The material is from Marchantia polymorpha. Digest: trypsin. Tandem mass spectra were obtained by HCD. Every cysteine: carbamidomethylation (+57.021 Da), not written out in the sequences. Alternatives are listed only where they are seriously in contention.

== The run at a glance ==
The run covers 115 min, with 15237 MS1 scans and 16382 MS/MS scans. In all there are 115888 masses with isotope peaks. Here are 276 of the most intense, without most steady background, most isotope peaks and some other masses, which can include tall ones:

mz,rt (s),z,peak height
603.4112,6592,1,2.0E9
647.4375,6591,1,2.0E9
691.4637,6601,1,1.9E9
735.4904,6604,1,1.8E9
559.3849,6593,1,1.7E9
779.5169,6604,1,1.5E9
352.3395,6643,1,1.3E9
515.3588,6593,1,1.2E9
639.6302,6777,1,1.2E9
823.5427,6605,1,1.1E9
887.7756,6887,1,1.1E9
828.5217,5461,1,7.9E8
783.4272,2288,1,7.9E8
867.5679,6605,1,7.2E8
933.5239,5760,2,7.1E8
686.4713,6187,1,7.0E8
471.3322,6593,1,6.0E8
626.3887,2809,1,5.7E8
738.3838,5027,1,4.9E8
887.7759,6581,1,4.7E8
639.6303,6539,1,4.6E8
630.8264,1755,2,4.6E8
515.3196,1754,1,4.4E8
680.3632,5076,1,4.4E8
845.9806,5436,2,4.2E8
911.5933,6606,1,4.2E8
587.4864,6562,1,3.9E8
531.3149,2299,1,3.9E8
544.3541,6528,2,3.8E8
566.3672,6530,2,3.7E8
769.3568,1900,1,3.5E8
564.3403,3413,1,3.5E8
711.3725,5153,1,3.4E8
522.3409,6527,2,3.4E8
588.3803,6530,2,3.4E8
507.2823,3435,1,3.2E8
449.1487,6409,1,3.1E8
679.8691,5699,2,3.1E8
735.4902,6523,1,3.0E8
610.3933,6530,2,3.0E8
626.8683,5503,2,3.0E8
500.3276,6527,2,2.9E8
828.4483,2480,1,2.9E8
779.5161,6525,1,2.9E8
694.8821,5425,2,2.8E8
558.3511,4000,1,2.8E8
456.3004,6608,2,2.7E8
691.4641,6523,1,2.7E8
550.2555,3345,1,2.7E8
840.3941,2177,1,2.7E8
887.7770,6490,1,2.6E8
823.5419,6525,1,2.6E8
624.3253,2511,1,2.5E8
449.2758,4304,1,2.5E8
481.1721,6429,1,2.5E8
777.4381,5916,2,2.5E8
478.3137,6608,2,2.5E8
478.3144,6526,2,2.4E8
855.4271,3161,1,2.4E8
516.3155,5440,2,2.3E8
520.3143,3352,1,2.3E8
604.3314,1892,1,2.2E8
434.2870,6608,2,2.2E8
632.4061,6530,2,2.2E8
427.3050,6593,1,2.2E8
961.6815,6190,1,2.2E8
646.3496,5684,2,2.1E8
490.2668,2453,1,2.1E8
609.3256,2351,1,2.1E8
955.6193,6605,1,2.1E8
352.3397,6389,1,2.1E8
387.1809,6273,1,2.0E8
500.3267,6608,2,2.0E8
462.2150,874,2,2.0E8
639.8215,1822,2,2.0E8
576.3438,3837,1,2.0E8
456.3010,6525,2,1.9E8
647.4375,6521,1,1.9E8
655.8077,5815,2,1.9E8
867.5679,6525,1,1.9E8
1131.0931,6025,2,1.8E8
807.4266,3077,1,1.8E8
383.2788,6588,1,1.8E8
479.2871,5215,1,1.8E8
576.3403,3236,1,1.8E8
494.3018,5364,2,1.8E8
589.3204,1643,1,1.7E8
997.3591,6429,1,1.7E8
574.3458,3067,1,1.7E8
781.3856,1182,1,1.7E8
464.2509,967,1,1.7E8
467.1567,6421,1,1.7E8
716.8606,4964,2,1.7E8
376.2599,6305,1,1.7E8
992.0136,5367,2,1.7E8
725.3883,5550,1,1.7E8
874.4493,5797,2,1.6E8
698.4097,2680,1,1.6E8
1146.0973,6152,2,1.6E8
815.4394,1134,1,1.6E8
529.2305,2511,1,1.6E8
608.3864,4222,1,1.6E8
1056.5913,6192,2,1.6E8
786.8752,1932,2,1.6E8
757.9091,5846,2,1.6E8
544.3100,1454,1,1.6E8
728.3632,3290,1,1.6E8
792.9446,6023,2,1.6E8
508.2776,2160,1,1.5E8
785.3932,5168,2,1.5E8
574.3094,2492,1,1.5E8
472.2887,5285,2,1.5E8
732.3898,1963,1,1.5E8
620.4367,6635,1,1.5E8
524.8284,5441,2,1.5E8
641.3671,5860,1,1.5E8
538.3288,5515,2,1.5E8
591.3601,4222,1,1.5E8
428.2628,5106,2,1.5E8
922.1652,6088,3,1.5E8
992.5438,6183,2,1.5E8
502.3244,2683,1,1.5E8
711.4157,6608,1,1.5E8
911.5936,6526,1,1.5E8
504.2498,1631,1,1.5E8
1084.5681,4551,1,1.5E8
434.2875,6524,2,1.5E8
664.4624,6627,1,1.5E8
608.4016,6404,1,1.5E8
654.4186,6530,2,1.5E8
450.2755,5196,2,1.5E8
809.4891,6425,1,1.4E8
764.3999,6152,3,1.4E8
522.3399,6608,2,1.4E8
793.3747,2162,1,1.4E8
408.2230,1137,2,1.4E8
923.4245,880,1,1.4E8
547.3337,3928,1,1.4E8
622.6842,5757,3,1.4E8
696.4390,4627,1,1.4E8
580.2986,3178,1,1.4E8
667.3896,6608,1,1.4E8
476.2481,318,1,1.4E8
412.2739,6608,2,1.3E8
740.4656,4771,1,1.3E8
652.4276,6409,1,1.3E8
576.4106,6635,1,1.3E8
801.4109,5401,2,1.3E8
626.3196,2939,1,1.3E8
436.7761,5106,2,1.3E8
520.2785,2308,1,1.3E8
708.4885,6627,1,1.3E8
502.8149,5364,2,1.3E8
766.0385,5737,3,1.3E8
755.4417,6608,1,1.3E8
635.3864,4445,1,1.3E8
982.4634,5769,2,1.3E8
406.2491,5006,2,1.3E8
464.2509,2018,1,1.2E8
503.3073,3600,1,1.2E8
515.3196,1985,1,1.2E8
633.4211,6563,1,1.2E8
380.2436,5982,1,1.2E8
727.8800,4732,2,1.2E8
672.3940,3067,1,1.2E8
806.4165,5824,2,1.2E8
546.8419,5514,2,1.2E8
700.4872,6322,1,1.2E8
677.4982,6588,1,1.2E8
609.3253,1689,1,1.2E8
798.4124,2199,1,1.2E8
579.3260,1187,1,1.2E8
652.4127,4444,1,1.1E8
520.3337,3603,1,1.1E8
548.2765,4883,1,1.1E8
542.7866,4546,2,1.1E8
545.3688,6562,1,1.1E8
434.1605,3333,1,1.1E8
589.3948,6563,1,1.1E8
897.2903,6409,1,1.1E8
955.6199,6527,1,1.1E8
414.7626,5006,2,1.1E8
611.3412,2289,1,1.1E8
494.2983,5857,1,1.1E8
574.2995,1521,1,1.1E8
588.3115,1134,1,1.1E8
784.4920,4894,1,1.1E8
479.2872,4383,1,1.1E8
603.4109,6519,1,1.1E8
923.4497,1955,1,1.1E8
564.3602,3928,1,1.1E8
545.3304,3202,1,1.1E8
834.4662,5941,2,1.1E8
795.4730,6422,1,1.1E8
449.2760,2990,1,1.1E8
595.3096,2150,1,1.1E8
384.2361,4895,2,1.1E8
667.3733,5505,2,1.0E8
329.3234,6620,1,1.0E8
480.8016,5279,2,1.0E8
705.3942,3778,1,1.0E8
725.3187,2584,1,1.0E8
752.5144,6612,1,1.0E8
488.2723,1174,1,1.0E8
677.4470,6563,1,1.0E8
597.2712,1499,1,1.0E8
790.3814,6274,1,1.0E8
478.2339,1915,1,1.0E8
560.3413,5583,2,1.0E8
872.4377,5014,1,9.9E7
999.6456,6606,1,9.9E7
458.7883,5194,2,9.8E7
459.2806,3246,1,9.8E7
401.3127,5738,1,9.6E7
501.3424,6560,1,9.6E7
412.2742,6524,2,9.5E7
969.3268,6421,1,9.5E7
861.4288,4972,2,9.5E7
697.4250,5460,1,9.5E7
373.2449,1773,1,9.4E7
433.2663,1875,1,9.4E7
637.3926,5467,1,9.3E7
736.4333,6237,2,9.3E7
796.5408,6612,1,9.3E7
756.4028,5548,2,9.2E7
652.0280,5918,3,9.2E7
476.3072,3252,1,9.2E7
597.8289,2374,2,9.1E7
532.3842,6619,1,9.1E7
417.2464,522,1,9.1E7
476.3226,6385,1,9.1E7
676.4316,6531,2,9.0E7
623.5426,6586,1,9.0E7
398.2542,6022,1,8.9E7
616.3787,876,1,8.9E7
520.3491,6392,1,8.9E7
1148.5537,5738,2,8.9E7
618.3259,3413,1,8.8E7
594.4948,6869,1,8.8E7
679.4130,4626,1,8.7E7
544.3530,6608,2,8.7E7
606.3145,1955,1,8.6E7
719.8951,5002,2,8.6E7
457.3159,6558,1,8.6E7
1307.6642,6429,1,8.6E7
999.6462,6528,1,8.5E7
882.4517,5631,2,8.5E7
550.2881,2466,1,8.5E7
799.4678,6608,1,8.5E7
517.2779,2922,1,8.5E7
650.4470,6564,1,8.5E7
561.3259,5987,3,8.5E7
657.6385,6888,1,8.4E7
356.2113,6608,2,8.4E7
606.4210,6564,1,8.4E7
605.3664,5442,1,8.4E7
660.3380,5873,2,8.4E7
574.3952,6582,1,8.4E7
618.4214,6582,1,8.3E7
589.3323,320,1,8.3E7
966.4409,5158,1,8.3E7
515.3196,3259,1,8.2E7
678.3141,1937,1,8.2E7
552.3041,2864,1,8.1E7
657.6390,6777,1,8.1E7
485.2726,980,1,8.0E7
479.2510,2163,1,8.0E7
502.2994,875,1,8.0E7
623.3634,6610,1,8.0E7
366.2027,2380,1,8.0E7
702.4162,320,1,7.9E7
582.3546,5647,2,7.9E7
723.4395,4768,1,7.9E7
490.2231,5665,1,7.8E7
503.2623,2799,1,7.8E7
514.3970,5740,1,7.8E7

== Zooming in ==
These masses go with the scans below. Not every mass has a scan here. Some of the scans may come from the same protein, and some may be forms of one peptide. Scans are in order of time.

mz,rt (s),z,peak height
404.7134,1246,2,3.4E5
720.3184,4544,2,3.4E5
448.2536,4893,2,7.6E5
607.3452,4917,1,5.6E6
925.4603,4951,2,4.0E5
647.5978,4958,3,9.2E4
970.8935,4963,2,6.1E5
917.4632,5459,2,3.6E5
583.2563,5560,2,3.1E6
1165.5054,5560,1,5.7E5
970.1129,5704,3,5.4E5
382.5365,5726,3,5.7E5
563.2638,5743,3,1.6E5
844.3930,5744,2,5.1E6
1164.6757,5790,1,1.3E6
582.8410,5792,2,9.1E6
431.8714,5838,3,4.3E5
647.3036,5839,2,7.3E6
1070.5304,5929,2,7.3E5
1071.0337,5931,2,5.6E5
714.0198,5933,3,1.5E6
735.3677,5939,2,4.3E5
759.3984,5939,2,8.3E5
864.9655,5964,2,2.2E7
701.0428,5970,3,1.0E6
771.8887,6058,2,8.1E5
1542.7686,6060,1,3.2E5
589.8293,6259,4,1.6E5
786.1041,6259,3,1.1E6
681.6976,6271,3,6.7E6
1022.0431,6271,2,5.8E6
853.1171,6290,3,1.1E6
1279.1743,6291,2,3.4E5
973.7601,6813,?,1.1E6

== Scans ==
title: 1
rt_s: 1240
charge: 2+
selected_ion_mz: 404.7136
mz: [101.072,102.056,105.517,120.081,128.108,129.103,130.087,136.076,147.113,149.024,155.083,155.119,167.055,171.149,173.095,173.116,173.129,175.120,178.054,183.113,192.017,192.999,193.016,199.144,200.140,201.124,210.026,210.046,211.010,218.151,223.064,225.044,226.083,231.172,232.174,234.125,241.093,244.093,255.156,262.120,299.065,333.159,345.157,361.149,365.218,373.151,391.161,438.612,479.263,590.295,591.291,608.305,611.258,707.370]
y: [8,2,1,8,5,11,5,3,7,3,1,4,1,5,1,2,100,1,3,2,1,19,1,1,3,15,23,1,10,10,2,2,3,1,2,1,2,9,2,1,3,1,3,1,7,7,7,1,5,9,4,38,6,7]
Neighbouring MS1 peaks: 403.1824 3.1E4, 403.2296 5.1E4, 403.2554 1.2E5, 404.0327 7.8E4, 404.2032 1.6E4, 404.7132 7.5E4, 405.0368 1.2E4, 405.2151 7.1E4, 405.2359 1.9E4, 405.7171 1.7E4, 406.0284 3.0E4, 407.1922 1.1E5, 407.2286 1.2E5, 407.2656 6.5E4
Peak annotations: y_1 = 147.113 | y_2 = 218.151 | y_3 = 365.218 | y_4 = 479.263 | y_5 = 608.305 | y_6 = 707.370 | b_2 = 201.124 | y_1-H2O = 129.103 | y_1-NH3 = 130.087 | y_2-H2O = 200.140 | y_5-H2O = 590.295 | b_2-H2O = 183.113 | a_2 = 173.129 | internal-EN-H2O = 226.083 | internal-NF-CO = 234.125 | internal-EN = 244.093 | internal-NF = 262.120 | internal-NFA = 333.159 | internal-ENF-H2O = 373.151 | internal-ENF = 391.161 | immonium E = 102.056 | immonium F = 120.081
Proposed sequence: TVENFAK [almost certain]

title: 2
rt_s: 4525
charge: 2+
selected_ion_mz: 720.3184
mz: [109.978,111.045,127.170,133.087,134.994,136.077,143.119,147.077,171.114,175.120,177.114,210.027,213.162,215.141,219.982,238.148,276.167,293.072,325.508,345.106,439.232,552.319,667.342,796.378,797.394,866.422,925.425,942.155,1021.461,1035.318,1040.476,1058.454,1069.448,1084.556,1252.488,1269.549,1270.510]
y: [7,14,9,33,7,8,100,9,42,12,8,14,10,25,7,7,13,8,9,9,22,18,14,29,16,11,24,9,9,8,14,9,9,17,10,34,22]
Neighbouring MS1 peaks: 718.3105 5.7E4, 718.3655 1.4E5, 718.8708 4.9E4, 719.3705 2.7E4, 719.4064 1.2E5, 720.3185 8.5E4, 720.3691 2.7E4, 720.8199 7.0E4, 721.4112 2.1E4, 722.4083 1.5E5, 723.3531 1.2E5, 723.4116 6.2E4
Peak annotations: y_1 = 175.120 | y_2 = 276.167 | y_3 = 439.232 | y_4 = 552.319 | y_5 = 667.342 | y_6 = 796.378 | y_7 = 925.425 | b_2 = 171.114 | y_10-NH3 = 1252.488 | a_2 = 143.119 | internal-DND = 345.106 | immonium Y = 136.077
Proposed sequence: AVDNDEEDLYTR [almost certain]

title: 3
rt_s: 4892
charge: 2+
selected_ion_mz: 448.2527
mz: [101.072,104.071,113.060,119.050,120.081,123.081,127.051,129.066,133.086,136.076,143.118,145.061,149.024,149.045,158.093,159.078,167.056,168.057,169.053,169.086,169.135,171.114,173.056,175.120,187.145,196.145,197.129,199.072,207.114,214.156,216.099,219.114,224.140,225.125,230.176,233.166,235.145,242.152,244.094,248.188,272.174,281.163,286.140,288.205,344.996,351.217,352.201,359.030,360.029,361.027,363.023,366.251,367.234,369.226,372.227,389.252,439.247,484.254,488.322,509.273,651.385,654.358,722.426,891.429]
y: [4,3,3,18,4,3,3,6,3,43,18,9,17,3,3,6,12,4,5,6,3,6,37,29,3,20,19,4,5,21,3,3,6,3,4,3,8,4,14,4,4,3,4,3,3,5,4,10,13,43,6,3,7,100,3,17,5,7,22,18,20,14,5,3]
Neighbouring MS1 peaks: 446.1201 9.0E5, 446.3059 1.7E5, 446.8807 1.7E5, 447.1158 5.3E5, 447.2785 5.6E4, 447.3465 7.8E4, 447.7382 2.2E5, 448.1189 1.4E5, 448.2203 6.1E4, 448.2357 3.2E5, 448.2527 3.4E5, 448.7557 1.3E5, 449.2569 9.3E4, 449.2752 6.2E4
Peak annotations: y_1 = 175.120 | y_2 = 272.174 | y_3 = 369.226 | y_4 = 484.254 | y_6 = 654.358 | b_2 = 242.152 | y_1-NH3 = 158.093 | y_3-H2O = 351.217 | y_3-NH3 = 352.201 | b_2-H2O = 224.140 | b_2-NH3 = 225.125 | b_3-H2O = 281.163 | b_5-H2O = 509.273 | a_1 = 101.072 | a_2 = 214.156 | precursor-H2O++ = 439.247 | internal-GID = 286.140
Proposed sequence: QIGIDPPR [almost certain]

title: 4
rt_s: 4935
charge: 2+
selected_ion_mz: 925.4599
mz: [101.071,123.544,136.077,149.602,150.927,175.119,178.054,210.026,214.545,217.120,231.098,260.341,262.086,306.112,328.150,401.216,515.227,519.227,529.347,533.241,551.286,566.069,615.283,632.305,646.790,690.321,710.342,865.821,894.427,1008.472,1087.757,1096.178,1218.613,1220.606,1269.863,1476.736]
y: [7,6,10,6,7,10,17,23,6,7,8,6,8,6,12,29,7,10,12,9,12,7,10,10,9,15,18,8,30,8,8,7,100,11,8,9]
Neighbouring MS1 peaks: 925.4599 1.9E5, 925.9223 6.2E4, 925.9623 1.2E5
Peak annotations: y_1 = 175.119 | y_3 = 401.216 | y_6 = 710.342 | y_8 = 894.427 | y_9 = 1008.472 | y_11 = 1218.613 | b_5 = 533.241 | b_6 = 632.305 | b_5-H2O = 515.227 | b_6-NH3 = 615.283 | b_12-NH3 = 1220.606 | internal-NM(+15.99) = 262.086 | internal-M(+15.99)SA = 306.112
Proposed sequence: LNM(+15.99)SAVPINPSPPDPER [highly likely]

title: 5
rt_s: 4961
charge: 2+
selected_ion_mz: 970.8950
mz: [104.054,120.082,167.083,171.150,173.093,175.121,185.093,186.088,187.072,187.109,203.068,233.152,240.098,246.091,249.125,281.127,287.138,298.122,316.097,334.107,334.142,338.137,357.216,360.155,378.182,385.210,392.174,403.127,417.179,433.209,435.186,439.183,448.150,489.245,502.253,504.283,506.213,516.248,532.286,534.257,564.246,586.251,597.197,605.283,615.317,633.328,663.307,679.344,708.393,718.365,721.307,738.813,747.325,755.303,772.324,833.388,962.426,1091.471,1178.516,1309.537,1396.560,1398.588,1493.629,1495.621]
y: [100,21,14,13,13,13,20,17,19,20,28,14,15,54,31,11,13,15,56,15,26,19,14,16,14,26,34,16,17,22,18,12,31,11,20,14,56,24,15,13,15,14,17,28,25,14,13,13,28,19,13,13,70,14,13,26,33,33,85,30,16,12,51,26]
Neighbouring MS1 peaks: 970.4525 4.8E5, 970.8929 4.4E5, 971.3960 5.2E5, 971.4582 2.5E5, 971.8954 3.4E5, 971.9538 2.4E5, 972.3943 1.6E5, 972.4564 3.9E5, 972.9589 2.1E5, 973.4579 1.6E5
Peak annotations: y_1 = 175.121 | y_3 = 392.174 | y_4 = 506.213 | y_5 = 605.283 | y_6 = 718.365 | y_7 = 833.388 | y_8 = 962.426 | y_9 = 1091.471 | y_10 = 1178.516 | y_11 = 1309.537 | y_12 = 1396.560 | y_13 = 1493.629 | y_13++ = 747.325 | b_2 = 203.068 | b_3 = 334.107 | b_4 = 448.150 | y_13-NH3++ = 738.813 | b_3-H2O = 316.097 | internal-PS-H2O = 167.083 | internal-PS = 185.093 | internal-MN = 246.091 | immonium M = 104.054
Proposed sequence: DSMNPSMSEEDIVNGCR [almost certain]

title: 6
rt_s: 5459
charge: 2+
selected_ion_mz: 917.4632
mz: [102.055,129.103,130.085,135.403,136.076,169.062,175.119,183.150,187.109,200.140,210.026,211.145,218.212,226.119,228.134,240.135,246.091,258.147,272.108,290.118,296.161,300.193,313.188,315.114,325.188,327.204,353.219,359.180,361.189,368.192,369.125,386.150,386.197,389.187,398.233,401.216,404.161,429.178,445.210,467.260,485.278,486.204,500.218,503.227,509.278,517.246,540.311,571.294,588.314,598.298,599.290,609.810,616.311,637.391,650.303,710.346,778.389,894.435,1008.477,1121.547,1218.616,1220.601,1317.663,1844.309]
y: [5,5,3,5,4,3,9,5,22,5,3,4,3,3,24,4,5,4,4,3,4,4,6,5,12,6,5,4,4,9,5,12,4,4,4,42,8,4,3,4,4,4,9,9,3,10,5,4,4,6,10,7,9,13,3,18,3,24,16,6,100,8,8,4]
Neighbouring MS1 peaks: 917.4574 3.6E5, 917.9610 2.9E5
Compared with scan 4, the neutral mass is about 15.99 Da lighter. Recurring here: that scan's y_1, y_3, y_6, y_8, y_9 and y_11. Shifted by that mass: scan 4's b_5 to 517.246, b_6 to 616.311.
Peak annotations: y_1 = 175.119 | y_3 = 401.216 | y_6 = 710.346 | y_8 = 894.435 | y_9 = 1008.477 | y_10 = 1121.547 | y_11 = 1218.616 | y_11++ = 609.810 | y_12 = 1317.663 | b_2 = 228.134 | b_3 = 359.180 | b_5 = 517.246 | b_6 = 616.311 | b_4-NH3 = 429.178 | b_5-NH3 = 500.218 | b_6-H2O = 598.298 | b_6-NH3 = 599.290 | a_2 = 200.140 | internal-PI-CO = 183.150 | internal-PI = 211.145 | internal-SAV-H2O = 240.135 | internal-NM = 246.091 | internal-SAV = 258.147 | internal-MSA-H2O = 272.108 | internal-MSA = 290.118 | internal-PIN = 325.188 | internal-MSAV = 389.187 | internal-NMSA = 404.161 | immonium E = 102.055
Proposed sequence: LNMSAVPINPSPPDPER [almost certain]

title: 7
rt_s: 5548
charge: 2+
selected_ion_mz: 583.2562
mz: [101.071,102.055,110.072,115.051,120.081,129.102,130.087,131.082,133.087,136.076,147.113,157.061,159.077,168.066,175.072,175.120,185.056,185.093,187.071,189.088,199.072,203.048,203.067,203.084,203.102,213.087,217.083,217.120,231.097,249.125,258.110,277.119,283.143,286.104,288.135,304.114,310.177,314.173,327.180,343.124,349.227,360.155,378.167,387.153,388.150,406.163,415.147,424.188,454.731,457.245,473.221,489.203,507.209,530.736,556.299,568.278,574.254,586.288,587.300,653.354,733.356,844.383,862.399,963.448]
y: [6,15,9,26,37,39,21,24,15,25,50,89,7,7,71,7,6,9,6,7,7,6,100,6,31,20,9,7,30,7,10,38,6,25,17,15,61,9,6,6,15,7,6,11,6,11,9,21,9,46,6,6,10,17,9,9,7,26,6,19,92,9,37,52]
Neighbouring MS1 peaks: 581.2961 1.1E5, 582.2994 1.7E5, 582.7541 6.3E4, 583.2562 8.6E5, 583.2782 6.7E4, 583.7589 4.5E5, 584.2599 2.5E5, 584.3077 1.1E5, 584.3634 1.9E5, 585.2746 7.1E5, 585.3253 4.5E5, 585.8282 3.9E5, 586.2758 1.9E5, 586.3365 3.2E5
Peak annotations: y_1 = 147.113 | y_2 = 310.177 | y_3 = 457.245 | y_4 = 586.288 | y_5 = 733.356 | y_6 = 862.399 | y_7 = 963.448 | b_2 = 203.067 | b_3 = 304.114 | y_1-H2O = 129.102 | y_1-NH3 = 130.087 | y_4-H2O = 568.278 | y_6-H2O = 844.383 | y_7-H2O++ = 473.221 | y_8-H2O++ = 530.736 | b_2-H2O = 185.056 | b_3-H2O = 286.104 | b_4-H2O = 415.147 | a_2 = 175.072 | precursor-H2O++ = 574.254 | internal-DT-CO = 189.088 | internal-DT-H2O = 199.072 | internal-TE-CO = 203.102 | internal-TE-H2O = 213.087 | internal-DT = 217.083 | internal-TE = 231.097 | internal-EF-CO = 249.125 | internal-EF = 277.119 | internal-TEF-H2O = 360.155 | internal-TEF = 378.167 | internal-EFE-H2O = 388.150 | internal-EFE = 406.163 | internal-FEF = 424.188 | internal-TEFE = 507.209 | immonium E = 102.055 | immonium F = 120.081 | immonium Y = 136.076
Proposed sequence: SDTEFEFYK [almost certain]

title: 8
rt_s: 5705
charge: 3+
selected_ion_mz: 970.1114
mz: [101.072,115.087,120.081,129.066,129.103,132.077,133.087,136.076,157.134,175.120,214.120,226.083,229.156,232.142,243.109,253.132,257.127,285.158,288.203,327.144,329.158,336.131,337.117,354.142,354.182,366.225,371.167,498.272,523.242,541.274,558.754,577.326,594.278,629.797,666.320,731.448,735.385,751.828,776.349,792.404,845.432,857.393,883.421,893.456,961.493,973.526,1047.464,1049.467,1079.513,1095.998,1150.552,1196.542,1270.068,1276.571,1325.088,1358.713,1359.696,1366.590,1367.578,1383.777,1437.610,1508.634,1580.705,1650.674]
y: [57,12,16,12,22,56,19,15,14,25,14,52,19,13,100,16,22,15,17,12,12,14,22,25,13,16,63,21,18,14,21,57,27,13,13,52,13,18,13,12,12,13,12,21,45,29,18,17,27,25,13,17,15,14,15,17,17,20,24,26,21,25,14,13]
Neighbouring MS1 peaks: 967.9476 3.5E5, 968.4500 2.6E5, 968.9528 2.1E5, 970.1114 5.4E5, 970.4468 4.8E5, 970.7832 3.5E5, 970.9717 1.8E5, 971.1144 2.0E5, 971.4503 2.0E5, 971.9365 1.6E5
Peak annotations: y_2 = 253.132 | y_5 = 577.326 | y_7 = 735.385 | y_8 = 792.404 | y_9 = 893.456 | y_11 = 1079.513 | y_14 = 1366.590 | y_15 = 1437.610 | y_16 = 1508.634 | y_25++ = 1095.998 | b_2 = 243.109 | b_3 = 371.167 | y_29-NH3++ = 1325.088 | b_2-NH3 = 226.083 | b_3-NH3 = 354.142 | immonium Q = 101.072 | immonium F = 120.081
Proposed sequence: NQQFEAANAAAAAAAAAGDDGETGSAPARPH [highly likely]

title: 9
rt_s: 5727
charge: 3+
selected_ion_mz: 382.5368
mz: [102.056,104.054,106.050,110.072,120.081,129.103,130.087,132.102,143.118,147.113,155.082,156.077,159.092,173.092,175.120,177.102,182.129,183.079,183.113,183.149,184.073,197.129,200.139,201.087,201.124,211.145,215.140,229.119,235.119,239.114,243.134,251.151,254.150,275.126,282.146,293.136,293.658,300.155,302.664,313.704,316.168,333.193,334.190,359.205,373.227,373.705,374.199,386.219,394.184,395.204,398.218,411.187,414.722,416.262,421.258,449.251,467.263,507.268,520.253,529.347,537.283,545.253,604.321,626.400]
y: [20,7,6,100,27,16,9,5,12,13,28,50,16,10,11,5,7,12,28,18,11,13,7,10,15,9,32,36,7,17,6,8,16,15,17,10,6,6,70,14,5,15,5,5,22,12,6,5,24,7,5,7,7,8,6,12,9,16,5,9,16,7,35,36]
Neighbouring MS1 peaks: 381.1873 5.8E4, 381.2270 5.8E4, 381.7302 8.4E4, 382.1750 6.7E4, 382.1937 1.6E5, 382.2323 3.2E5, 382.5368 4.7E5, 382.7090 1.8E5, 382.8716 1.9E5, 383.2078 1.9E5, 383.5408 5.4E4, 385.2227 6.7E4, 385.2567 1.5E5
Peak annotations: y_1 = 156.077 | y_2 = 293.136 | y_3 = 394.184 | y_4 = 507.268 | y_5 = 604.321 | y_5++ = 302.664 | y_6++ = 359.205 | b_2 = 201.087 | b_3 = 300.155 | y_2-H2O = 275.126 | y_5-H2O++ = 293.658 | y_7-H2O++ = 414.722 | b_2-H2O = 183.079 | b_3-H2O = 282.146 | b_4-H2O = 411.187 | a_1 = 102.056 | a_2 = 173.092 | internal-LP-CO = 183.149 | internal-LT-H2O = 197.129 | internal-VE-CO = 201.124 | internal-LP = 211.145 | internal-LT = 215.140 | internal-VE = 229.119 | internal-TH = 239.114 | internal-EL = 243.134 | internal-PLTH = 449.251 | immonium H = 110.072
Proposed sequence: EAVELPLTHH [almost certain]

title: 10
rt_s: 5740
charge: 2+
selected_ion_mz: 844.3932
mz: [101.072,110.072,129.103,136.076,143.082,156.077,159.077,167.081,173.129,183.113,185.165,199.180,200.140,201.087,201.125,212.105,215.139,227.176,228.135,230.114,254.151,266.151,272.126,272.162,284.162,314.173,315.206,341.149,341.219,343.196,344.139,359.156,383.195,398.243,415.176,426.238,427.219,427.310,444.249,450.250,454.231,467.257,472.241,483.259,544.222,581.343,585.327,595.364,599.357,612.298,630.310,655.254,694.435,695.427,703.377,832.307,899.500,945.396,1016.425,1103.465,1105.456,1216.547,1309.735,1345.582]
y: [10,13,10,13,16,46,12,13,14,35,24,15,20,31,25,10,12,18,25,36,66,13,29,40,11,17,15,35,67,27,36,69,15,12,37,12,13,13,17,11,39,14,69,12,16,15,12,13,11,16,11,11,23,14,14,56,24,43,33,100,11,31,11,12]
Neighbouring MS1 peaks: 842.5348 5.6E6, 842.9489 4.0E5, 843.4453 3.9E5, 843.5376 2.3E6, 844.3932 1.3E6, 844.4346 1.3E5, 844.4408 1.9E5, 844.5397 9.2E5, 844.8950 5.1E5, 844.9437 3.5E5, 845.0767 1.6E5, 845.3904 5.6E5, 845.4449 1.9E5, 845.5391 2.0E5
Peak annotations: y_1 = 156.077 | y_3 = 344.139 | y_4 = 415.176 | y_5 = 544.222 | y_7 = 832.307 | y_8 = 945.396 | y_9 = 1016.425 | y_10 = 1103.465 | y_11 = 1216.547 | y_12 = 1345.582 | b_2 = 201.125 | b_3 = 272.162 | b_4 = 343.196 | b_5 = 472.241 | b_6 = 585.327 | y_6-NH3 = 655.254 | b_2-H2O = 183.113 | b_3-H2O = 254.151 | b_5-H2O = 454.231 | a_2 = 173.129 | a_4 = 315.206 | a_5 = 444.249 | internal-AA = 143.082 | internal-SA = 159.077 | internal-AE = 201.087 | internal-SAA-H2O = 212.105 | internal-SAA = 230.114 | internal-AAE = 272.126 | internal-AEI = 314.173 | internal-SAAE = 359.156 | immonium Q = 101.072 | immonium H = 110.072
Proposed sequence: ISAAEISAICQEAGMH [almost certain]

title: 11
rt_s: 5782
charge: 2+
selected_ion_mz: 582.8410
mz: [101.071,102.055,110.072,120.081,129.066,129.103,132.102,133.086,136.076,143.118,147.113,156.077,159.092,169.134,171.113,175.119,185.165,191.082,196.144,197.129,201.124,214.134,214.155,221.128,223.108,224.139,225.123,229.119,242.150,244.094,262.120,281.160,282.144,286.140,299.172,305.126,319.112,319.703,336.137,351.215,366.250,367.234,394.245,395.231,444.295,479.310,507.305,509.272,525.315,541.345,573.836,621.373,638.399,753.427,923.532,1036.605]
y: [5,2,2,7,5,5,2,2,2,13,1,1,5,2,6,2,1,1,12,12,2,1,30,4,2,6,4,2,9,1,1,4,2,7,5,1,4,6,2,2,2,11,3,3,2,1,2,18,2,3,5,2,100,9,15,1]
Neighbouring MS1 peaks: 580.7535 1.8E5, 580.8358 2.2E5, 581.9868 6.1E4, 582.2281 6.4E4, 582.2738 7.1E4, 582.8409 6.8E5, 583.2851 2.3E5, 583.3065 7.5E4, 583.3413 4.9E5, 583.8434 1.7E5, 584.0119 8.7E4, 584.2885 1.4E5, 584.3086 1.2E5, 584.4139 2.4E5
Compared with scan 3, the neutral mass is about 269.18 Da heavier. Shared peaks include scan 3's b_2. Moved by the same mass: that scan's y_1 to 444.295 (y_4 here), y_2 to 541.345 (y_5 here), y_3 to 638.399 (y_6 here), y_4 to 753.427 (y_7 here), y_6 to 923.532 (y_9 here).
Peak annotations: y_1 = 132.102 | y_4 = 444.295 | y_5 = 541.345 | y_6 = 638.399 | y_6++ = 319.703 | y_7 = 753.427 | y_9 = 923.532 | b_2 = 242.150 | b_3 = 299.172 | y_6-NH3 = 621.373 | b_2-H2O = 224.139 | b_2-NH3 = 225.123 | b_3-H2O = 281.160 | b_3-NH3 = 282.144 | b_4-H2O = 394.245 | b_4-NH3 = 395.231 | b_5-H2O = 509.272 | a_1 = 101.071 | a_2 = 214.155 | precursor-H2O++ = 573.836 | internal-IG-CO = 143.118 | internal-IG = 171.113 | internal-ID-CO = 201.124 | internal-ID = 229.119 | internal-GID = 286.140 | internal-PPR = 351.215 | internal-PPRGV = 507.305
Proposed sequence: QIGIDPPRGVL [almost certain]

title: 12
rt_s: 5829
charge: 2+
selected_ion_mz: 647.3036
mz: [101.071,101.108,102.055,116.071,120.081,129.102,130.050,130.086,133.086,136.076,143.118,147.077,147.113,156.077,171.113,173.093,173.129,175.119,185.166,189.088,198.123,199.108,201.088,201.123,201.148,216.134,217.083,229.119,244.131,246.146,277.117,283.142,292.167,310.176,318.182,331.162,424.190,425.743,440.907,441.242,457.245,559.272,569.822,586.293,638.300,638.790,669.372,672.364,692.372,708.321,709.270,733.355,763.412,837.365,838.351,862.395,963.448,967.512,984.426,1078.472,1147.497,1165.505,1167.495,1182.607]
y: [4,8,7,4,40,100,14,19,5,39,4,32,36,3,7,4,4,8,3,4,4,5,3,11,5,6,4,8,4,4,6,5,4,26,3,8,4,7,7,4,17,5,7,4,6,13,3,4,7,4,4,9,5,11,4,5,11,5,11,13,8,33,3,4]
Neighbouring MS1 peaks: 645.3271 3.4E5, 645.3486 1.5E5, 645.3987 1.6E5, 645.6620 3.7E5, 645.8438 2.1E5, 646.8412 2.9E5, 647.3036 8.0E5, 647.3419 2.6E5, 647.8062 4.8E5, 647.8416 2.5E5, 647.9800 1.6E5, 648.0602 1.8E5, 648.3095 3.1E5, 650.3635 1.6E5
Against scan 7, the neutral mass is about 128.09 Da heavier. Shared peaks include that scan's y_1, y_2, y_3, y_4, y_5, y_6 and y_7. Moved by the same mass: that scan's b_2 to 331.162 (b_3 here).
Peak annotations: y_1 = 147.113 | y_2 = 310.176 | y_3 = 457.245 | y_4 = 586.293 | y_5 = 733.355 | y_6 = 862.395 | y_7 = 963.448 | y_8 = 1078.472 | y_9 = 1165.505 | b_2 = 216.134 | b_3 = 331.162 | b_6 = 708.321 | b_7 = 837.365 | b_8 = 984.426 | b_9 = 1147.497 | y_1-H2O = 129.102 | y_1-NH3 = 130.086 | y_2-H2O = 292.167 | b_2-H2O = 198.123 | b_2-NH3 = 199.108 | a_1 = 101.108 | precursor-H2O++ = 638.300 | precursor-NH3++ = 638.790 | internal-DT-CO = 189.088 | internal-DT = 217.083 | internal-EF = 277.117 | internal-FEF = 424.190 | immonium E = 102.055 | immonium F = 120.081 | immonium Y = 136.076
Proposed sequence: KSDTEFEFYK [almost certain]

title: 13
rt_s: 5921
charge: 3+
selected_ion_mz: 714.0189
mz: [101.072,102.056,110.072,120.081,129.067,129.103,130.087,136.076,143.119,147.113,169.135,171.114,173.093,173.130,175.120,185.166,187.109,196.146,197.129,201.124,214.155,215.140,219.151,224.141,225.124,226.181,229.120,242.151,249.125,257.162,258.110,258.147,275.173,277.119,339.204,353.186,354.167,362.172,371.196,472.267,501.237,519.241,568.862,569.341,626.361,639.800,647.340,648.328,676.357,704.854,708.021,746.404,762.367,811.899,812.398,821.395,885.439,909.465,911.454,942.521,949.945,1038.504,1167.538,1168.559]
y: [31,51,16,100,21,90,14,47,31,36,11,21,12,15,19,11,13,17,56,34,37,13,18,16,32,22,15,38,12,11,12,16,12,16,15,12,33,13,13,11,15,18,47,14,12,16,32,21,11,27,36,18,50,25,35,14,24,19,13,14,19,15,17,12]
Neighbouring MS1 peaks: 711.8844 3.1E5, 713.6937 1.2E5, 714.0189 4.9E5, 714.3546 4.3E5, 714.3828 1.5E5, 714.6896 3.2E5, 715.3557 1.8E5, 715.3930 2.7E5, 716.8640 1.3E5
Peak annotations: y_1 = 147.113 | y_2 = 275.173 | y_4 = 519.241 | y_5 = 647.340 | y_6 = 746.404 | y_7 = 909.465 | y_8 = 1038.504 | y_9 = 1167.538 | y_11++ = 704.854 | y_12++ = 762.367 | y_13++ = 811.899 | y_14++ = 885.439 | y_15++ = 949.945 | b_2 = 242.151 | b_3 = 371.196 | y_1-H2O = 129.103 | y_1-NH3 = 130.087 | y_2-H2O = 257.162 | y_2-NH3 = 258.147 | y_10-NH3++ = 639.800 | b_2-H2O = 224.141 | b_2-NH3 = 225.124 | b_3-H2O = 353.186 | b_3-NH3 = 354.167 | b_4-NH3 = 501.237 | a_1 = 101.072 | a_2 = 214.155 | precursor-H2O+++ = 708.021 | internal-DI-CO = 201.124 | internal-DI = 229.120 | internal-EF-CO = 249.125 | internal-QE = 258.110 | internal-EF = 277.119 | internal-FVD = 362.172 | immonium E = 102.056 | immonium F = 120.081 | immonium Y = 136.076 | y_13++ isotope = 812.398
Proposed sequence: QLEFVDIQEEYVKDEQK [almost certain]

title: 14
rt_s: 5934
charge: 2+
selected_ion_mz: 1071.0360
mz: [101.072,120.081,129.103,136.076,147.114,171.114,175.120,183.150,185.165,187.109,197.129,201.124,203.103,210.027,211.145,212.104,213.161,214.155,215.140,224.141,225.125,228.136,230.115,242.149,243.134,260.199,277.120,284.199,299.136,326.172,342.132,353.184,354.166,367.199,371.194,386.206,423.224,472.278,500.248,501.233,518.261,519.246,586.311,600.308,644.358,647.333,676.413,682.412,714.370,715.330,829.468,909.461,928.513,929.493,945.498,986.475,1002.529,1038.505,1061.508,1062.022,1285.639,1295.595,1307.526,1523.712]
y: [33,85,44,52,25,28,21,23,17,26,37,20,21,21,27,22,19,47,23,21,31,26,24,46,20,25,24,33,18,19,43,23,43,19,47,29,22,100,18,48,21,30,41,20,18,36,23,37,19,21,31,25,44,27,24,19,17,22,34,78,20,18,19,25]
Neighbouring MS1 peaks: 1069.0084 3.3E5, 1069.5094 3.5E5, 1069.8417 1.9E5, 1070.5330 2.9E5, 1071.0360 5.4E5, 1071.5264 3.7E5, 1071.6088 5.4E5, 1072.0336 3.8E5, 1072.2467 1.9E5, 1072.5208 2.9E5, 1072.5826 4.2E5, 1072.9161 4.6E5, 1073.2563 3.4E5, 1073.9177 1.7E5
Peak annotations: y_1 = 147.114 | y_4 = 519.246 | y_5 = 647.333 | y_7 = 909.461 | y_8 = 1038.505 | y_10 = 1295.595 | y_12 = 1523.712 | b_2 = 242.149 | b_3 = 371.194 | b_4 = 518.261 | y_1-H2O = 129.103 | y_3-H2O = 386.206 | b_2-H2O = 224.141 | b_2-NH3 = 225.125 | b_3-H2O = 353.184 | b_3-NH3 = 354.166 | b_4-H2O = 500.248 | b_4-NH3 = 501.233 | b_5-NH3 = 600.308 | b_6-NH3 = 715.330 | a_1 = 101.072 | a_2 = 214.155 | precursor-H2O++ = 1061.508 | precursor-NH3++ = 1062.022 | internal-LE-CO = 215.140 | internal-LE = 243.134 | internal-EF = 277.120 | immonium F = 120.081 | immonium Y = 136.076
Proposed sequence: QLEFVDIQEEYVKDEQK selected as M+1 [highly likely]

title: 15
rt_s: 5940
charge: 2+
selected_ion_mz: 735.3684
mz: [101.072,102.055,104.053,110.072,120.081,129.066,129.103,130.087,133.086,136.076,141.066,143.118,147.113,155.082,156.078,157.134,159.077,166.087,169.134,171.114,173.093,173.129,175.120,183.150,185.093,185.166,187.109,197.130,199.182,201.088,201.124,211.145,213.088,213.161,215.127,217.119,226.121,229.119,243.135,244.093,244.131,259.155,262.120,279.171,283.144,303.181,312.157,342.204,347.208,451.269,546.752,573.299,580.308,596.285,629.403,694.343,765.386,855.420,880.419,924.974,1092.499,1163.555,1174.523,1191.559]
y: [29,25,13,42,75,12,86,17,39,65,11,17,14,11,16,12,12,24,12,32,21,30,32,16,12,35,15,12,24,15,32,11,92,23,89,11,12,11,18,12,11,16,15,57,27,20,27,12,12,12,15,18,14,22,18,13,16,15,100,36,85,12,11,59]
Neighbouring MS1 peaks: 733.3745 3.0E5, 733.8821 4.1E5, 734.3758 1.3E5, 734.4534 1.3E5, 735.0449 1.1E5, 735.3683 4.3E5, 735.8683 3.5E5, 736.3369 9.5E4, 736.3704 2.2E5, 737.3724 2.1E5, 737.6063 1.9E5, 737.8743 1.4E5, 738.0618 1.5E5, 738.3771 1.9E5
Peak annotations: y_1 = 166.087 | y_2 = 279.171 | b_2 = 201.124 | b_4 = 451.269 | b_5 = 580.308 | b_6 = 694.343 | b_7 = 765.386 | b_8 = 880.419 | b_10 = 1092.499 | b_10++ = 546.752 | b_11 = 1191.559 | b_11++ = 596.285 | b_11-NH3 = 1174.523 | a_2 = 173.129 | internal-PDV = 312.157 | immonium E = 102.055 | immonium H = 110.072 | immonium F = 120.081
Proposed sequence: SLLHENADPDVIF [almost certain]

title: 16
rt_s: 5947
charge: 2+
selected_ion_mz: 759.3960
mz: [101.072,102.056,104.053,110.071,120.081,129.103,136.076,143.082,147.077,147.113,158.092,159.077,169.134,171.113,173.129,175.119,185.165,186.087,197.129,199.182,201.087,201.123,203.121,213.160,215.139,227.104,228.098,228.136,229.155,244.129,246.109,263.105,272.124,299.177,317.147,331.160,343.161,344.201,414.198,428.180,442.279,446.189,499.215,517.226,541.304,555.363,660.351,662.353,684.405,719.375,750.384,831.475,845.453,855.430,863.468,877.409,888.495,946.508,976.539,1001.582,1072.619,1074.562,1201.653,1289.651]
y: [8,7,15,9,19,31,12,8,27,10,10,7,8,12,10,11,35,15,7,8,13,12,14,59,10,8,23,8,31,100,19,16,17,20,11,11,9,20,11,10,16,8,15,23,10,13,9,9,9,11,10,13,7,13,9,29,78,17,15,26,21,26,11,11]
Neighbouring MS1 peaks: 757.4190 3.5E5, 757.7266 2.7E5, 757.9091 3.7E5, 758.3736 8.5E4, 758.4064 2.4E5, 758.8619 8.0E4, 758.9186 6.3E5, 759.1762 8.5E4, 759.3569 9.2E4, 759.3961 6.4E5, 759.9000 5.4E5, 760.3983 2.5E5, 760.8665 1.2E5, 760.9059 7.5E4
Peak annotations: y_2 = 229.155 | y_4 = 442.279 | y_5 = 555.363 | y_6 = 684.405 | y_7 = 831.475 | y_8 = 888.495 | y_9 = 1001.582 | y_10 = 1072.619 | y_11 = 1201.653 | b_3 = 246.109 | b_4 = 317.147 | b_5 = 446.189 | b_6 = 517.226 | b_13 = 1289.651 | b_3-H2O = 228.098 | b_5-H2O = 428.180 | b_6-H2O = 499.215 | a_2 = 147.077 | internal-AAE = 272.124 | internal-AAEA = 343.161 | immonium E = 102.056 | immonium F = 120.081
Proposed sequence: SSAAEAIGFELGRPL [highly likely]

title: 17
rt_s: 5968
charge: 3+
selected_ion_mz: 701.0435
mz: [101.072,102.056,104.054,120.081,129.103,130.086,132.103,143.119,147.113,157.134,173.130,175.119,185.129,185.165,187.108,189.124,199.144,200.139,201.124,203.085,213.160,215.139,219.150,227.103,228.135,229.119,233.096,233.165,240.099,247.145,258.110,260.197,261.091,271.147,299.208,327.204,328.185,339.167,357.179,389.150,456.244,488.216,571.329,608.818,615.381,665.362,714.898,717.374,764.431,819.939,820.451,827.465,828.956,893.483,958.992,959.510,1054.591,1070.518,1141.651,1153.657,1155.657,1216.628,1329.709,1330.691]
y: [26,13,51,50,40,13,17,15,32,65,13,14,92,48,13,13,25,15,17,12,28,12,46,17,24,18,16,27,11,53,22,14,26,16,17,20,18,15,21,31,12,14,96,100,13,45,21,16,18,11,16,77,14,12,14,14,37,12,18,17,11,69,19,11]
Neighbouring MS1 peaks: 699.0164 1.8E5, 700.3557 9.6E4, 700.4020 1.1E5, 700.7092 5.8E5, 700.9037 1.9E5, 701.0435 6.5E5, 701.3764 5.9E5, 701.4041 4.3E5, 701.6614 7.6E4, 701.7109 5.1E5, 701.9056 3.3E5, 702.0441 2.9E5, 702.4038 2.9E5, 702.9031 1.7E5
Peak annotations: y_1 = 147.113 | y_2 = 260.197 | y_10 = 1216.628 | y_10++ = 608.818 | y_11 = 1329.709 | y_11++ = 665.362 | y_12++ = 714.898 | y_13++ = 764.431 | b_2 = 185.129 | y_1-H2O = 129.103 | y_1-NH3 = 130.086 | y_14-NH3++ = 819.939 | a_2 = 157.134 | internal-QVV = 327.204 | internal-EQV-H2O = 339.167 | internal-EQV = 357.179 | internal-MEQ = 389.150 | internal-EQVV = 456.244 | internal-MEQV = 488.216 | immonium Q = 101.072 | immonium E = 102.056 | immonium M = 104.054
Proposed sequence: IAMEQVVLPDEQKDMLLK selected as M+1 [more likely than not]; else IAMEQ(+0.98)VVLPDEQKDMLLK [less likely]
The extra dalton could be deamidation or an isotope peak.

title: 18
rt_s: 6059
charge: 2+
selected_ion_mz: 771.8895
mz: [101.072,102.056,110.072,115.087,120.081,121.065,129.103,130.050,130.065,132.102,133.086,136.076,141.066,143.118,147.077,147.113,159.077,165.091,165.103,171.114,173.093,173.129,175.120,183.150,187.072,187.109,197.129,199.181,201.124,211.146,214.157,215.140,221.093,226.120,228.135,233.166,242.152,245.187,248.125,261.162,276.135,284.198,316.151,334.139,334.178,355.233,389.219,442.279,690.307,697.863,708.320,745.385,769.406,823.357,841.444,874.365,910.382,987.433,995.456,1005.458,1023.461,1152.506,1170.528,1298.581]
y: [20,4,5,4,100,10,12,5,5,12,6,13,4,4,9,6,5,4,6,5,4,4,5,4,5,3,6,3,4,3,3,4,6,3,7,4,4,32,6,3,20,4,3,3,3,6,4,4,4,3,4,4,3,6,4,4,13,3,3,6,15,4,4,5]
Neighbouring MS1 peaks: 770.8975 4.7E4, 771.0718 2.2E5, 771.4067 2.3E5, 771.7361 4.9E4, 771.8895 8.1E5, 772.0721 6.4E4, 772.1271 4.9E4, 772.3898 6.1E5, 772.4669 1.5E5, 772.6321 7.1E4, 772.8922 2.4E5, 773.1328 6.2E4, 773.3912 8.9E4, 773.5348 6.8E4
Peak annotations: y_1 = 132.102 | y_2 = 245.187 | b_2 = 221.093 | b_3 = 334.178 | b_7 = 708.320 | b_9 = 910.382 | b_10 = 1023.461 | b_11 = 1170.528 | b_12 = 1298.581 | y_3-H2O = 355.233 | b_7-H2O = 690.307 | b_10-H2O = 1005.458 | b_11-H2O = 1152.506 | internal-TG-H2O = 141.066 | internal-GL-CO = 143.118 | internal-TG = 159.077 | internal-GL = 171.114 | internal-LS-CO = 173.129 | internal-GE = 187.072 | internal-LS = 201.124 | internal-QL-CO = 214.157 | internal-LF-CO = 233.166 | internal-QL = 242.152 | internal-LF = 261.162 | internal-FQ = 276.135 | internal-SDL = 316.151 | internal-LFQ = 389.219 | immonium Q = 101.072 | immonium E = 102.056 | immonium F = 120.081 | immonium Y = 136.076
Proposed sequence: YGLSTGESDLFQLL [almost certain]

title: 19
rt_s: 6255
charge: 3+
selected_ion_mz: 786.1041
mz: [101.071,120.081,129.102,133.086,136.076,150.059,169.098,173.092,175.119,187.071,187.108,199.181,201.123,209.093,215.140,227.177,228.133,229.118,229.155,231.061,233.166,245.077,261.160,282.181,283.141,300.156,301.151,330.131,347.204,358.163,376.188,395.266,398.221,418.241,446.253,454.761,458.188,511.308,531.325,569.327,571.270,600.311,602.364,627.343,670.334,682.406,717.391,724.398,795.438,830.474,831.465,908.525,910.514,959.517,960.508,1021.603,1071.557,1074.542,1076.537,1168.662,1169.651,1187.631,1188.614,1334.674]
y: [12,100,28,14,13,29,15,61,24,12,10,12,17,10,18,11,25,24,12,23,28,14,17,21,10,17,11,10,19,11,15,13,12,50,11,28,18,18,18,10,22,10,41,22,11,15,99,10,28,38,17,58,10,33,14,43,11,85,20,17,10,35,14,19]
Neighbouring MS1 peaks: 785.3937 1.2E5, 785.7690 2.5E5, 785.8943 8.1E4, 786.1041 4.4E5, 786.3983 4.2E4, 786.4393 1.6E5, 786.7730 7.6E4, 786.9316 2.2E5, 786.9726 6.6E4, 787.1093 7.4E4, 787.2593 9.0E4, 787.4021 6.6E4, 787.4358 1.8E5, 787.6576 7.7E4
Peak annotations: y_1 = 175.119 | y_3 = 347.204 | y_4 = 418.241 | y_5 = 531.325 | y_6 = 602.364 | y_7 = 717.391 | y_8 = 830.474 | y_9 = 959.517 | y_10 = 1074.542 | y_11 = 1187.631 | b_6 = 627.343 | b_7 = 724.398 | b_8 = 795.438 | b_8++ = 398.221 | b_9 = 908.525 | b_9++ = 454.761 | b_10 = 1021.603 | b_10++ = 511.308 | b_11 = 1168.662 | b_9-NH3++ = 446.253 | internal-AP = 169.098 | internal-AT = 173.092 | internal-DA = 187.071 | internal-II-CO = 199.181 | internal-ID-CO = 201.123 | internal-II = 227.177 | internal-ID = 229.118 | internal-IF-CO = 233.166 | internal-DE = 245.077 | internal-IF = 261.160 | internal-PAI = 282.181 | internal-NAP = 283.141 | internal-IDA = 300.156 | internal-IDE = 358.163 | internal-FID = 376.188 | internal-PAII = 395.266 | immonium F = 120.081
Proposed sequence: LAKENAPAIIFIDEIDAIATAR selected as M+1 [almost certain]

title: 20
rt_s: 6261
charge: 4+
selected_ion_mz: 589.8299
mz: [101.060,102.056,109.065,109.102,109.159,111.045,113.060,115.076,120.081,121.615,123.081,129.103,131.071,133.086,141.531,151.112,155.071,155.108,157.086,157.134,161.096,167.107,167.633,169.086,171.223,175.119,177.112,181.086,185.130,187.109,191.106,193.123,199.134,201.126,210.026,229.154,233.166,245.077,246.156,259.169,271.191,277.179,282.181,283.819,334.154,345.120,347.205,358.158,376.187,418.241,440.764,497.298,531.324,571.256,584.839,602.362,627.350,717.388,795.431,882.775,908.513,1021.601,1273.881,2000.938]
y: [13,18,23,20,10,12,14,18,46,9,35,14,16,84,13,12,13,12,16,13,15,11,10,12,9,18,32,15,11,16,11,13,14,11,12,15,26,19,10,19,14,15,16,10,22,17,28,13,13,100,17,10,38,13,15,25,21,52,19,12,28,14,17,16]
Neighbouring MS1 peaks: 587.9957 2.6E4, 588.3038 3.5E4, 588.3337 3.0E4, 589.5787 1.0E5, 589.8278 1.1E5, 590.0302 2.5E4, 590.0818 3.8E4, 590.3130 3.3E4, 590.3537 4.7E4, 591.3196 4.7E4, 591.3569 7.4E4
Peak annotations: y_1 = 175.119 | y_2 = 246.156 | y_3 = 347.205 | y_4 = 418.241 | y_5 = 531.324 | y_6 = 602.362 | y_7 = 717.388 | b_2 = 185.130 | b_6 = 627.350 | b_8 = 795.431 | b_9 = 908.513 | b_10 = 1021.601 | b_11++ = 584.839 | a_2 = 157.134 | internal-PAI = 282.181 | internal-IDE = 358.158 | internal-FID = 376.187 | immonium E = 102.056 | immonium F = 120.081
Proposed sequence: LAKENAPAIIFIDEIDAIATAR selected as M+1 [almost certain]

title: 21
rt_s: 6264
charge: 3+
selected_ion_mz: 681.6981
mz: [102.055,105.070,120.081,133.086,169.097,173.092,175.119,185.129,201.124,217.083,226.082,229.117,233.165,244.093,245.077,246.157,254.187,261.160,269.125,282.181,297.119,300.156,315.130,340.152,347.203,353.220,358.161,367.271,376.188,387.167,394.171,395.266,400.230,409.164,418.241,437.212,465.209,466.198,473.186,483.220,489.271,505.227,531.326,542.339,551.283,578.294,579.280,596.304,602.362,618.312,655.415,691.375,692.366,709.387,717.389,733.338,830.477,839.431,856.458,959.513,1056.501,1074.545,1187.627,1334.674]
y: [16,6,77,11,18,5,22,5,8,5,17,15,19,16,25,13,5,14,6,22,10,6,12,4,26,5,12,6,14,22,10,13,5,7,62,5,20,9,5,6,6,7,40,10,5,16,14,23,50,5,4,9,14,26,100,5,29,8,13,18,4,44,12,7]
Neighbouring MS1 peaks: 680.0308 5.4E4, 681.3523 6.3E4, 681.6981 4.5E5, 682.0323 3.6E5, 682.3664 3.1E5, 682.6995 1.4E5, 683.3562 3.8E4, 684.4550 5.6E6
Peak annotations: y_1 = 175.119 | y_2 = 246.157 | y_3 = 347.203 | y_4 = 418.241 | y_5 = 531.326 | y_6 = 602.362 | y_7 = 717.389 | y_8 = 830.477 | y_9 = 959.513 | y_10 = 1074.545 | y_11 = 1187.627 | b_2 = 244.093 | b_3 = 315.130 | b_5 = 483.220 | b_6 = 596.304 | b_7 = 709.387 | b_8 = 856.458 | y_4-H2O = 400.230 | b_2-H2O = 226.082 | b_3-H2O = 297.119 | b_4-H2O = 394.171 | b_5-H2O = 465.209 | b_5-NH3 = 466.198 | b_6-H2O = 578.294 | b_6-NH3 = 579.280 | b_7-H2O = 691.375 | b_7-NH3 = 692.366 | b_8-NH3 = 839.431 | a_1 = 102.055 | internal-AP = 169.097 | internal-AT = 173.092 | internal-AI = 185.129 | internal-ID-CO = 201.124 | internal-DE-CO = 217.083 | internal-ID = 229.117 | internal-IF-CO = 233.165 | internal-DE = 245.077 | internal-IF = 261.160 | internal-PAI = 282.181 | internal-IDA = 300.156 | internal-IDE-H2O = 340.152 | internal-APAI = 353.220 | internal-IDE = 358.161 | internal-FID = 376.188 | internal-PAII = 395.266 | internal-DEID = 473.186 | internal-IFID = 489.271 | internal-FIDE = 505.227 | internal-PAIIFI = 655.415 | immonium F = 120.081
Proposed sequence: ENAPAIIFIDEIDAIATAR [almost certain]

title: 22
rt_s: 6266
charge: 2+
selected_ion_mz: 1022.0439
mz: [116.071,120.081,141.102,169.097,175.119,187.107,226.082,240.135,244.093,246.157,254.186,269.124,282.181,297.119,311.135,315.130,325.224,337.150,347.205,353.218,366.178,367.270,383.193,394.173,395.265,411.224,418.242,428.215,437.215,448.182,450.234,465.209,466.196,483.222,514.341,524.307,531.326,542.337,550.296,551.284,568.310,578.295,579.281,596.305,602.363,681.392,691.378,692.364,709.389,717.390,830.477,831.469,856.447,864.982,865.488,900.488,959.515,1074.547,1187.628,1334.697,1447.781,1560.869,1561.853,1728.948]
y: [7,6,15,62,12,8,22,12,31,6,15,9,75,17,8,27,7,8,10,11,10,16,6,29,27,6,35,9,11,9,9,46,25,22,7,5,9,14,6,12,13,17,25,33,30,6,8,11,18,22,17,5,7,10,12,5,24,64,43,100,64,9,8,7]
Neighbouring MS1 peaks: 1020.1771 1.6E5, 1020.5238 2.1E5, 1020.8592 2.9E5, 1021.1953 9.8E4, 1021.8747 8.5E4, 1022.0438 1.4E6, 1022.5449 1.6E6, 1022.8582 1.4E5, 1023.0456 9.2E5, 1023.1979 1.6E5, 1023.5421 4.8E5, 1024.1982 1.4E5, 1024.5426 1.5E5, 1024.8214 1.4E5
Same neutral mass as scan 21, in a different charge state and at about the same time. Shared peaks include that scan's y_4, y_5, y_6, y_7, y_8, y_9, y_10 and y_11.
Peak annotations: y_1 = 175.119 | y_2 = 246.157 | y_3 = 347.205 | y_4 = 418.242 | y_5 = 531.326 | y_6 = 602.363 | y_7 = 717.390 | y_8 = 830.477 | y_9 = 959.515 | y_10 = 1074.547 | y_11 = 1187.628 | y_12 = 1334.697 | y_13 = 1447.781 | y_14 = 1560.869 | y_16 = 1728.948 | y_16++ = 864.982 | b_2 = 244.093 | b_3 = 315.130 | b_5 = 483.222 | b_6 = 596.305 | b_7 = 709.389 | b_2-H2O = 226.082 | b_3-H2O = 297.119 | b_4-H2O = 394.173 | b_5-H2O = 465.209 | b_5-NH3 = 466.196 | b_6-H2O = 578.295 | b_6-NH3 = 579.281 | b_7-H2O = 691.378 | b_7-NH3 = 692.364 | a_6 = 568.310 | a_7 = 681.392 | internal-AP-CO = 141.102 | internal-AP = 169.097 | internal-APA = 240.135 | internal-PAI = 282.181 | internal-APAI = 353.218 | internal-PAII = 395.265 | internal-PAIIF = 542.337 | immonium F = 120.081 | y_16++ isotope = 865.488
Proposed sequence: ENAPAIIFIDEIDAIATAR [almost certain]

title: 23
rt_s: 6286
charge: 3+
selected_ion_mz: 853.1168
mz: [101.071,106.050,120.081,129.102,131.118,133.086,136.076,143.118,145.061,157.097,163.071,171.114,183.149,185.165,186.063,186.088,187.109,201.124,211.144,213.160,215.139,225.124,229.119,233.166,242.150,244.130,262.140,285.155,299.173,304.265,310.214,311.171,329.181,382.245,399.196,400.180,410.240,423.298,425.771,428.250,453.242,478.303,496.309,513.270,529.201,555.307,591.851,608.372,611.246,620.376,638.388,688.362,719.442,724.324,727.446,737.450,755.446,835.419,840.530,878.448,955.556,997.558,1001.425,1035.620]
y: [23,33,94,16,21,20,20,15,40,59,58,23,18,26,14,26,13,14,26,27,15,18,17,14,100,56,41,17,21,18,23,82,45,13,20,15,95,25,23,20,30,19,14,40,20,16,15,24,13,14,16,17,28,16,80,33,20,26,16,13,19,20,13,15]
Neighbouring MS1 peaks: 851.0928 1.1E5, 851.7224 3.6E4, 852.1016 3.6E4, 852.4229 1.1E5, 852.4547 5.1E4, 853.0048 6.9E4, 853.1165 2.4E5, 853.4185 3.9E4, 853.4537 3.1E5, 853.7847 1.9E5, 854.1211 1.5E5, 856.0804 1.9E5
Peak annotations: y_1 = 106.050 | y_2 = 163.071 | y_3 = 262.140 | b_2 = 242.150 | b_3 = 329.181 | b_4 = 428.250 | b_6 = 638.388 | b_7 = 737.450 | b_10 = 1035.620 | y_2-H2O = 145.061 | y_3-H2O = 244.130 | b_2-NH3 = 225.124 | b_3-H2O = 311.171 | b_4-H2O = 410.240 | b_6-H2O = 620.376 | b_7-H2O = 719.442 | internal-VG-CO = 129.102 | internal-IG-CO = 143.118 | internal-VG = 157.097 | internal-IG = 171.114 | internal-PL-CO = 183.149 | internal-LV-CO = 185.165 | internal-GQ = 186.088 | internal-SV = 187.109 | internal-PL = 211.144 | internal-LV = 213.160 | internal-NGI = 285.155 | internal-IGQ = 299.173 | internal-VPL = 310.214 | internal-NNGI = 399.196 | internal-PLVI = 423.298 | internal-PLVIGQ = 608.372 | immonium Q = 101.071 | immonium F = 120.081
Proposed sequence: IQSVPLVIGQFIEMVDQNNGIVGS [highly likely]

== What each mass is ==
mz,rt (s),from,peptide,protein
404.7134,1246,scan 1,TVENFAK,AAA+ ATPase domain-containing protein (A0A176W7G6)
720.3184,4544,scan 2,AVDNDEEDLYTR,26S proteasome regulatory subunit 6B homolog (A0A176W110)
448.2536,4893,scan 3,QIGIDPPR,26S proteasome regulatory subunit 6B homolog (A0A176W110)
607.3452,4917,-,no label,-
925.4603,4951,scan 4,LNM(+15.99)SAVPINPSPPDPER,AAA+ ATPase domain-containing protein (A0A176W7G6)
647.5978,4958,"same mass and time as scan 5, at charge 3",DSMNPSMSEEDIVNGCR,AAA+ ATPase domain-containing protein (A0A176W7G6)
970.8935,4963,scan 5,DSMNPSMSEEDIVNGCR,AAA+ ATPase domain-containing protein (A0A176W7G6)
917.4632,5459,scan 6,LNMSAVPINPSPPDPER,AAA+ ATPase domain-containing protein (A0A176W7G6)
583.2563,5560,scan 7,SDTEFEFYK,26S proteasome regulatory subunit 6B homolog (A0A176W110)
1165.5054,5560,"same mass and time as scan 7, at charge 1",SDTEFEFYK,26S proteasome regulatory subunit 6B homolog (A0A176W110)
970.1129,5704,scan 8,NQQFEAANAAAAAAAAAGDDGETGSAPARPH,V-type proton ATPase subunit D (A0AAF6AYR2)
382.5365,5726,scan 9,EAVELPLTHH,26S proteasome regulatory subunit 6B homolog (A0A176W110)
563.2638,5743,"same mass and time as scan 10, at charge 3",ISAAEISAICQEAGMH,26S proteasome regulatory subunit 6B homolog (A0A176W110)
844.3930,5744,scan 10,ISAAEISAICQEAGMH,26S proteasome regulatory subunit 6B homolog (A0A176W110)
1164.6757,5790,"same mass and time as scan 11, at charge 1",QIGIDPPRGVL,26S proteasome regulatory subunit 6B homolog (A0A176W110)
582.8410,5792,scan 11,QIGIDPPRGVL,26S proteasome regulatory subunit 6B homolog (A0A176W110)
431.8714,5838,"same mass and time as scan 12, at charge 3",KSDTEFEFYK,26S proteasome regulatory subunit 6B homolog (A0A176W110)
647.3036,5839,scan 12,KSDTEFEFYK,26S proteasome regulatory subunit 6B homolog (A0A176W110)
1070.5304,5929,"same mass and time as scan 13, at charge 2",QLEFVDIQEEYVKDEQK,26S proteasome regulatory subunit 6B homolog (A0A176W110)
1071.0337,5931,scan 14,QLEFVDIQEEYVKDEQK selected as M+1,26S proteasome regulatory subunit 6B homolog (A0A176W110)
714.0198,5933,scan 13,QLEFVDIQEEYVKDEQK,26S proteasome regulatory subunit 6B homolog (A0A176W110)
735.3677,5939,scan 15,SLLHENADPDVIF,V-type proton ATPase subunit D (A0AAF6AYR2)
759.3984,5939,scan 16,SSAAEAIGFELGRPL,AAA+ ATPase domain-containing protein (A0A176W7G6)
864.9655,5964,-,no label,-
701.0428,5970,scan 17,IAMEQVVLPDEQKDMLLK selected as M+1 (uncertain),AAA+ ATPase domain-containing protein (A0A176W7G6)
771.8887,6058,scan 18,YGLSTGESDLFQLL,AAA+ ATPase domain-containing protein (A0A176W7G6)
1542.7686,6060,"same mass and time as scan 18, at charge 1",YGLSTGESDLFQLL,AAA+ ATPase domain-containing protein (A0A176W7G6)
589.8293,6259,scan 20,LAKENAPAIIFIDEIDAIATAR selected as M+1,26S proteasome regulatory subunit 6B homolog (A0A176W110)
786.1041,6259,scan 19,LAKENAPAIIFIDEIDAIATAR selected as M+1,26S proteasome regulatory subunit 6B homolog (A0A176W110)
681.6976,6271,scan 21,ENAPAIIFIDEIDAIATAR,26S proteasome regulatory subunit 6B homolog (A0A176W110)
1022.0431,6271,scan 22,ENAPAIIFIDEIDAIATAR,26S proteasome regulatory subunit 6B homolog (A0A176W110)
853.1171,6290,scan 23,IQSVPLVIGQFIEMVDQNNGIVGS,26S proteasome regulatory subunit 6B homolog (A0A176W110)
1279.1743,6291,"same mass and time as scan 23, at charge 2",IQSVPLVIGQFIEMVDQNNGIVGS,26S proteasome regulatory subunit 6B homolog (A0A176W110)
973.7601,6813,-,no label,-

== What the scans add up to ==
- Scans 1, 4, 5, 6, 16, 17 and 18: 6 peptides of AAA+ ATPase domain-containing protein (AXG93_146s1020, A0A176W7G6). These scans cover residues 25-41, 259-272, 659-683, 882-898 and 972-986 of its 1186 residues.
- Scans 2, 3, 7, 9, 10, 11, 12, 13, 14, 19, 20, 21, 22 and 23: 11 peptides of 26S proteasome regulatory subunit 6B homolog (AXG93_3310s1180, A0A176W110). These scans cover residues 29-40, 47-63, 79-102, 176-185, 190-200, 250-271, 367-382 and 406-415 of its 415 residues.
- Scans 8 and 15: 2 peptides of V-type proton ATPase subunit D (Mp_3g08620, A0AAF6AYR2). These scans cover residues 223-253 and 281-293 of its 293 residues.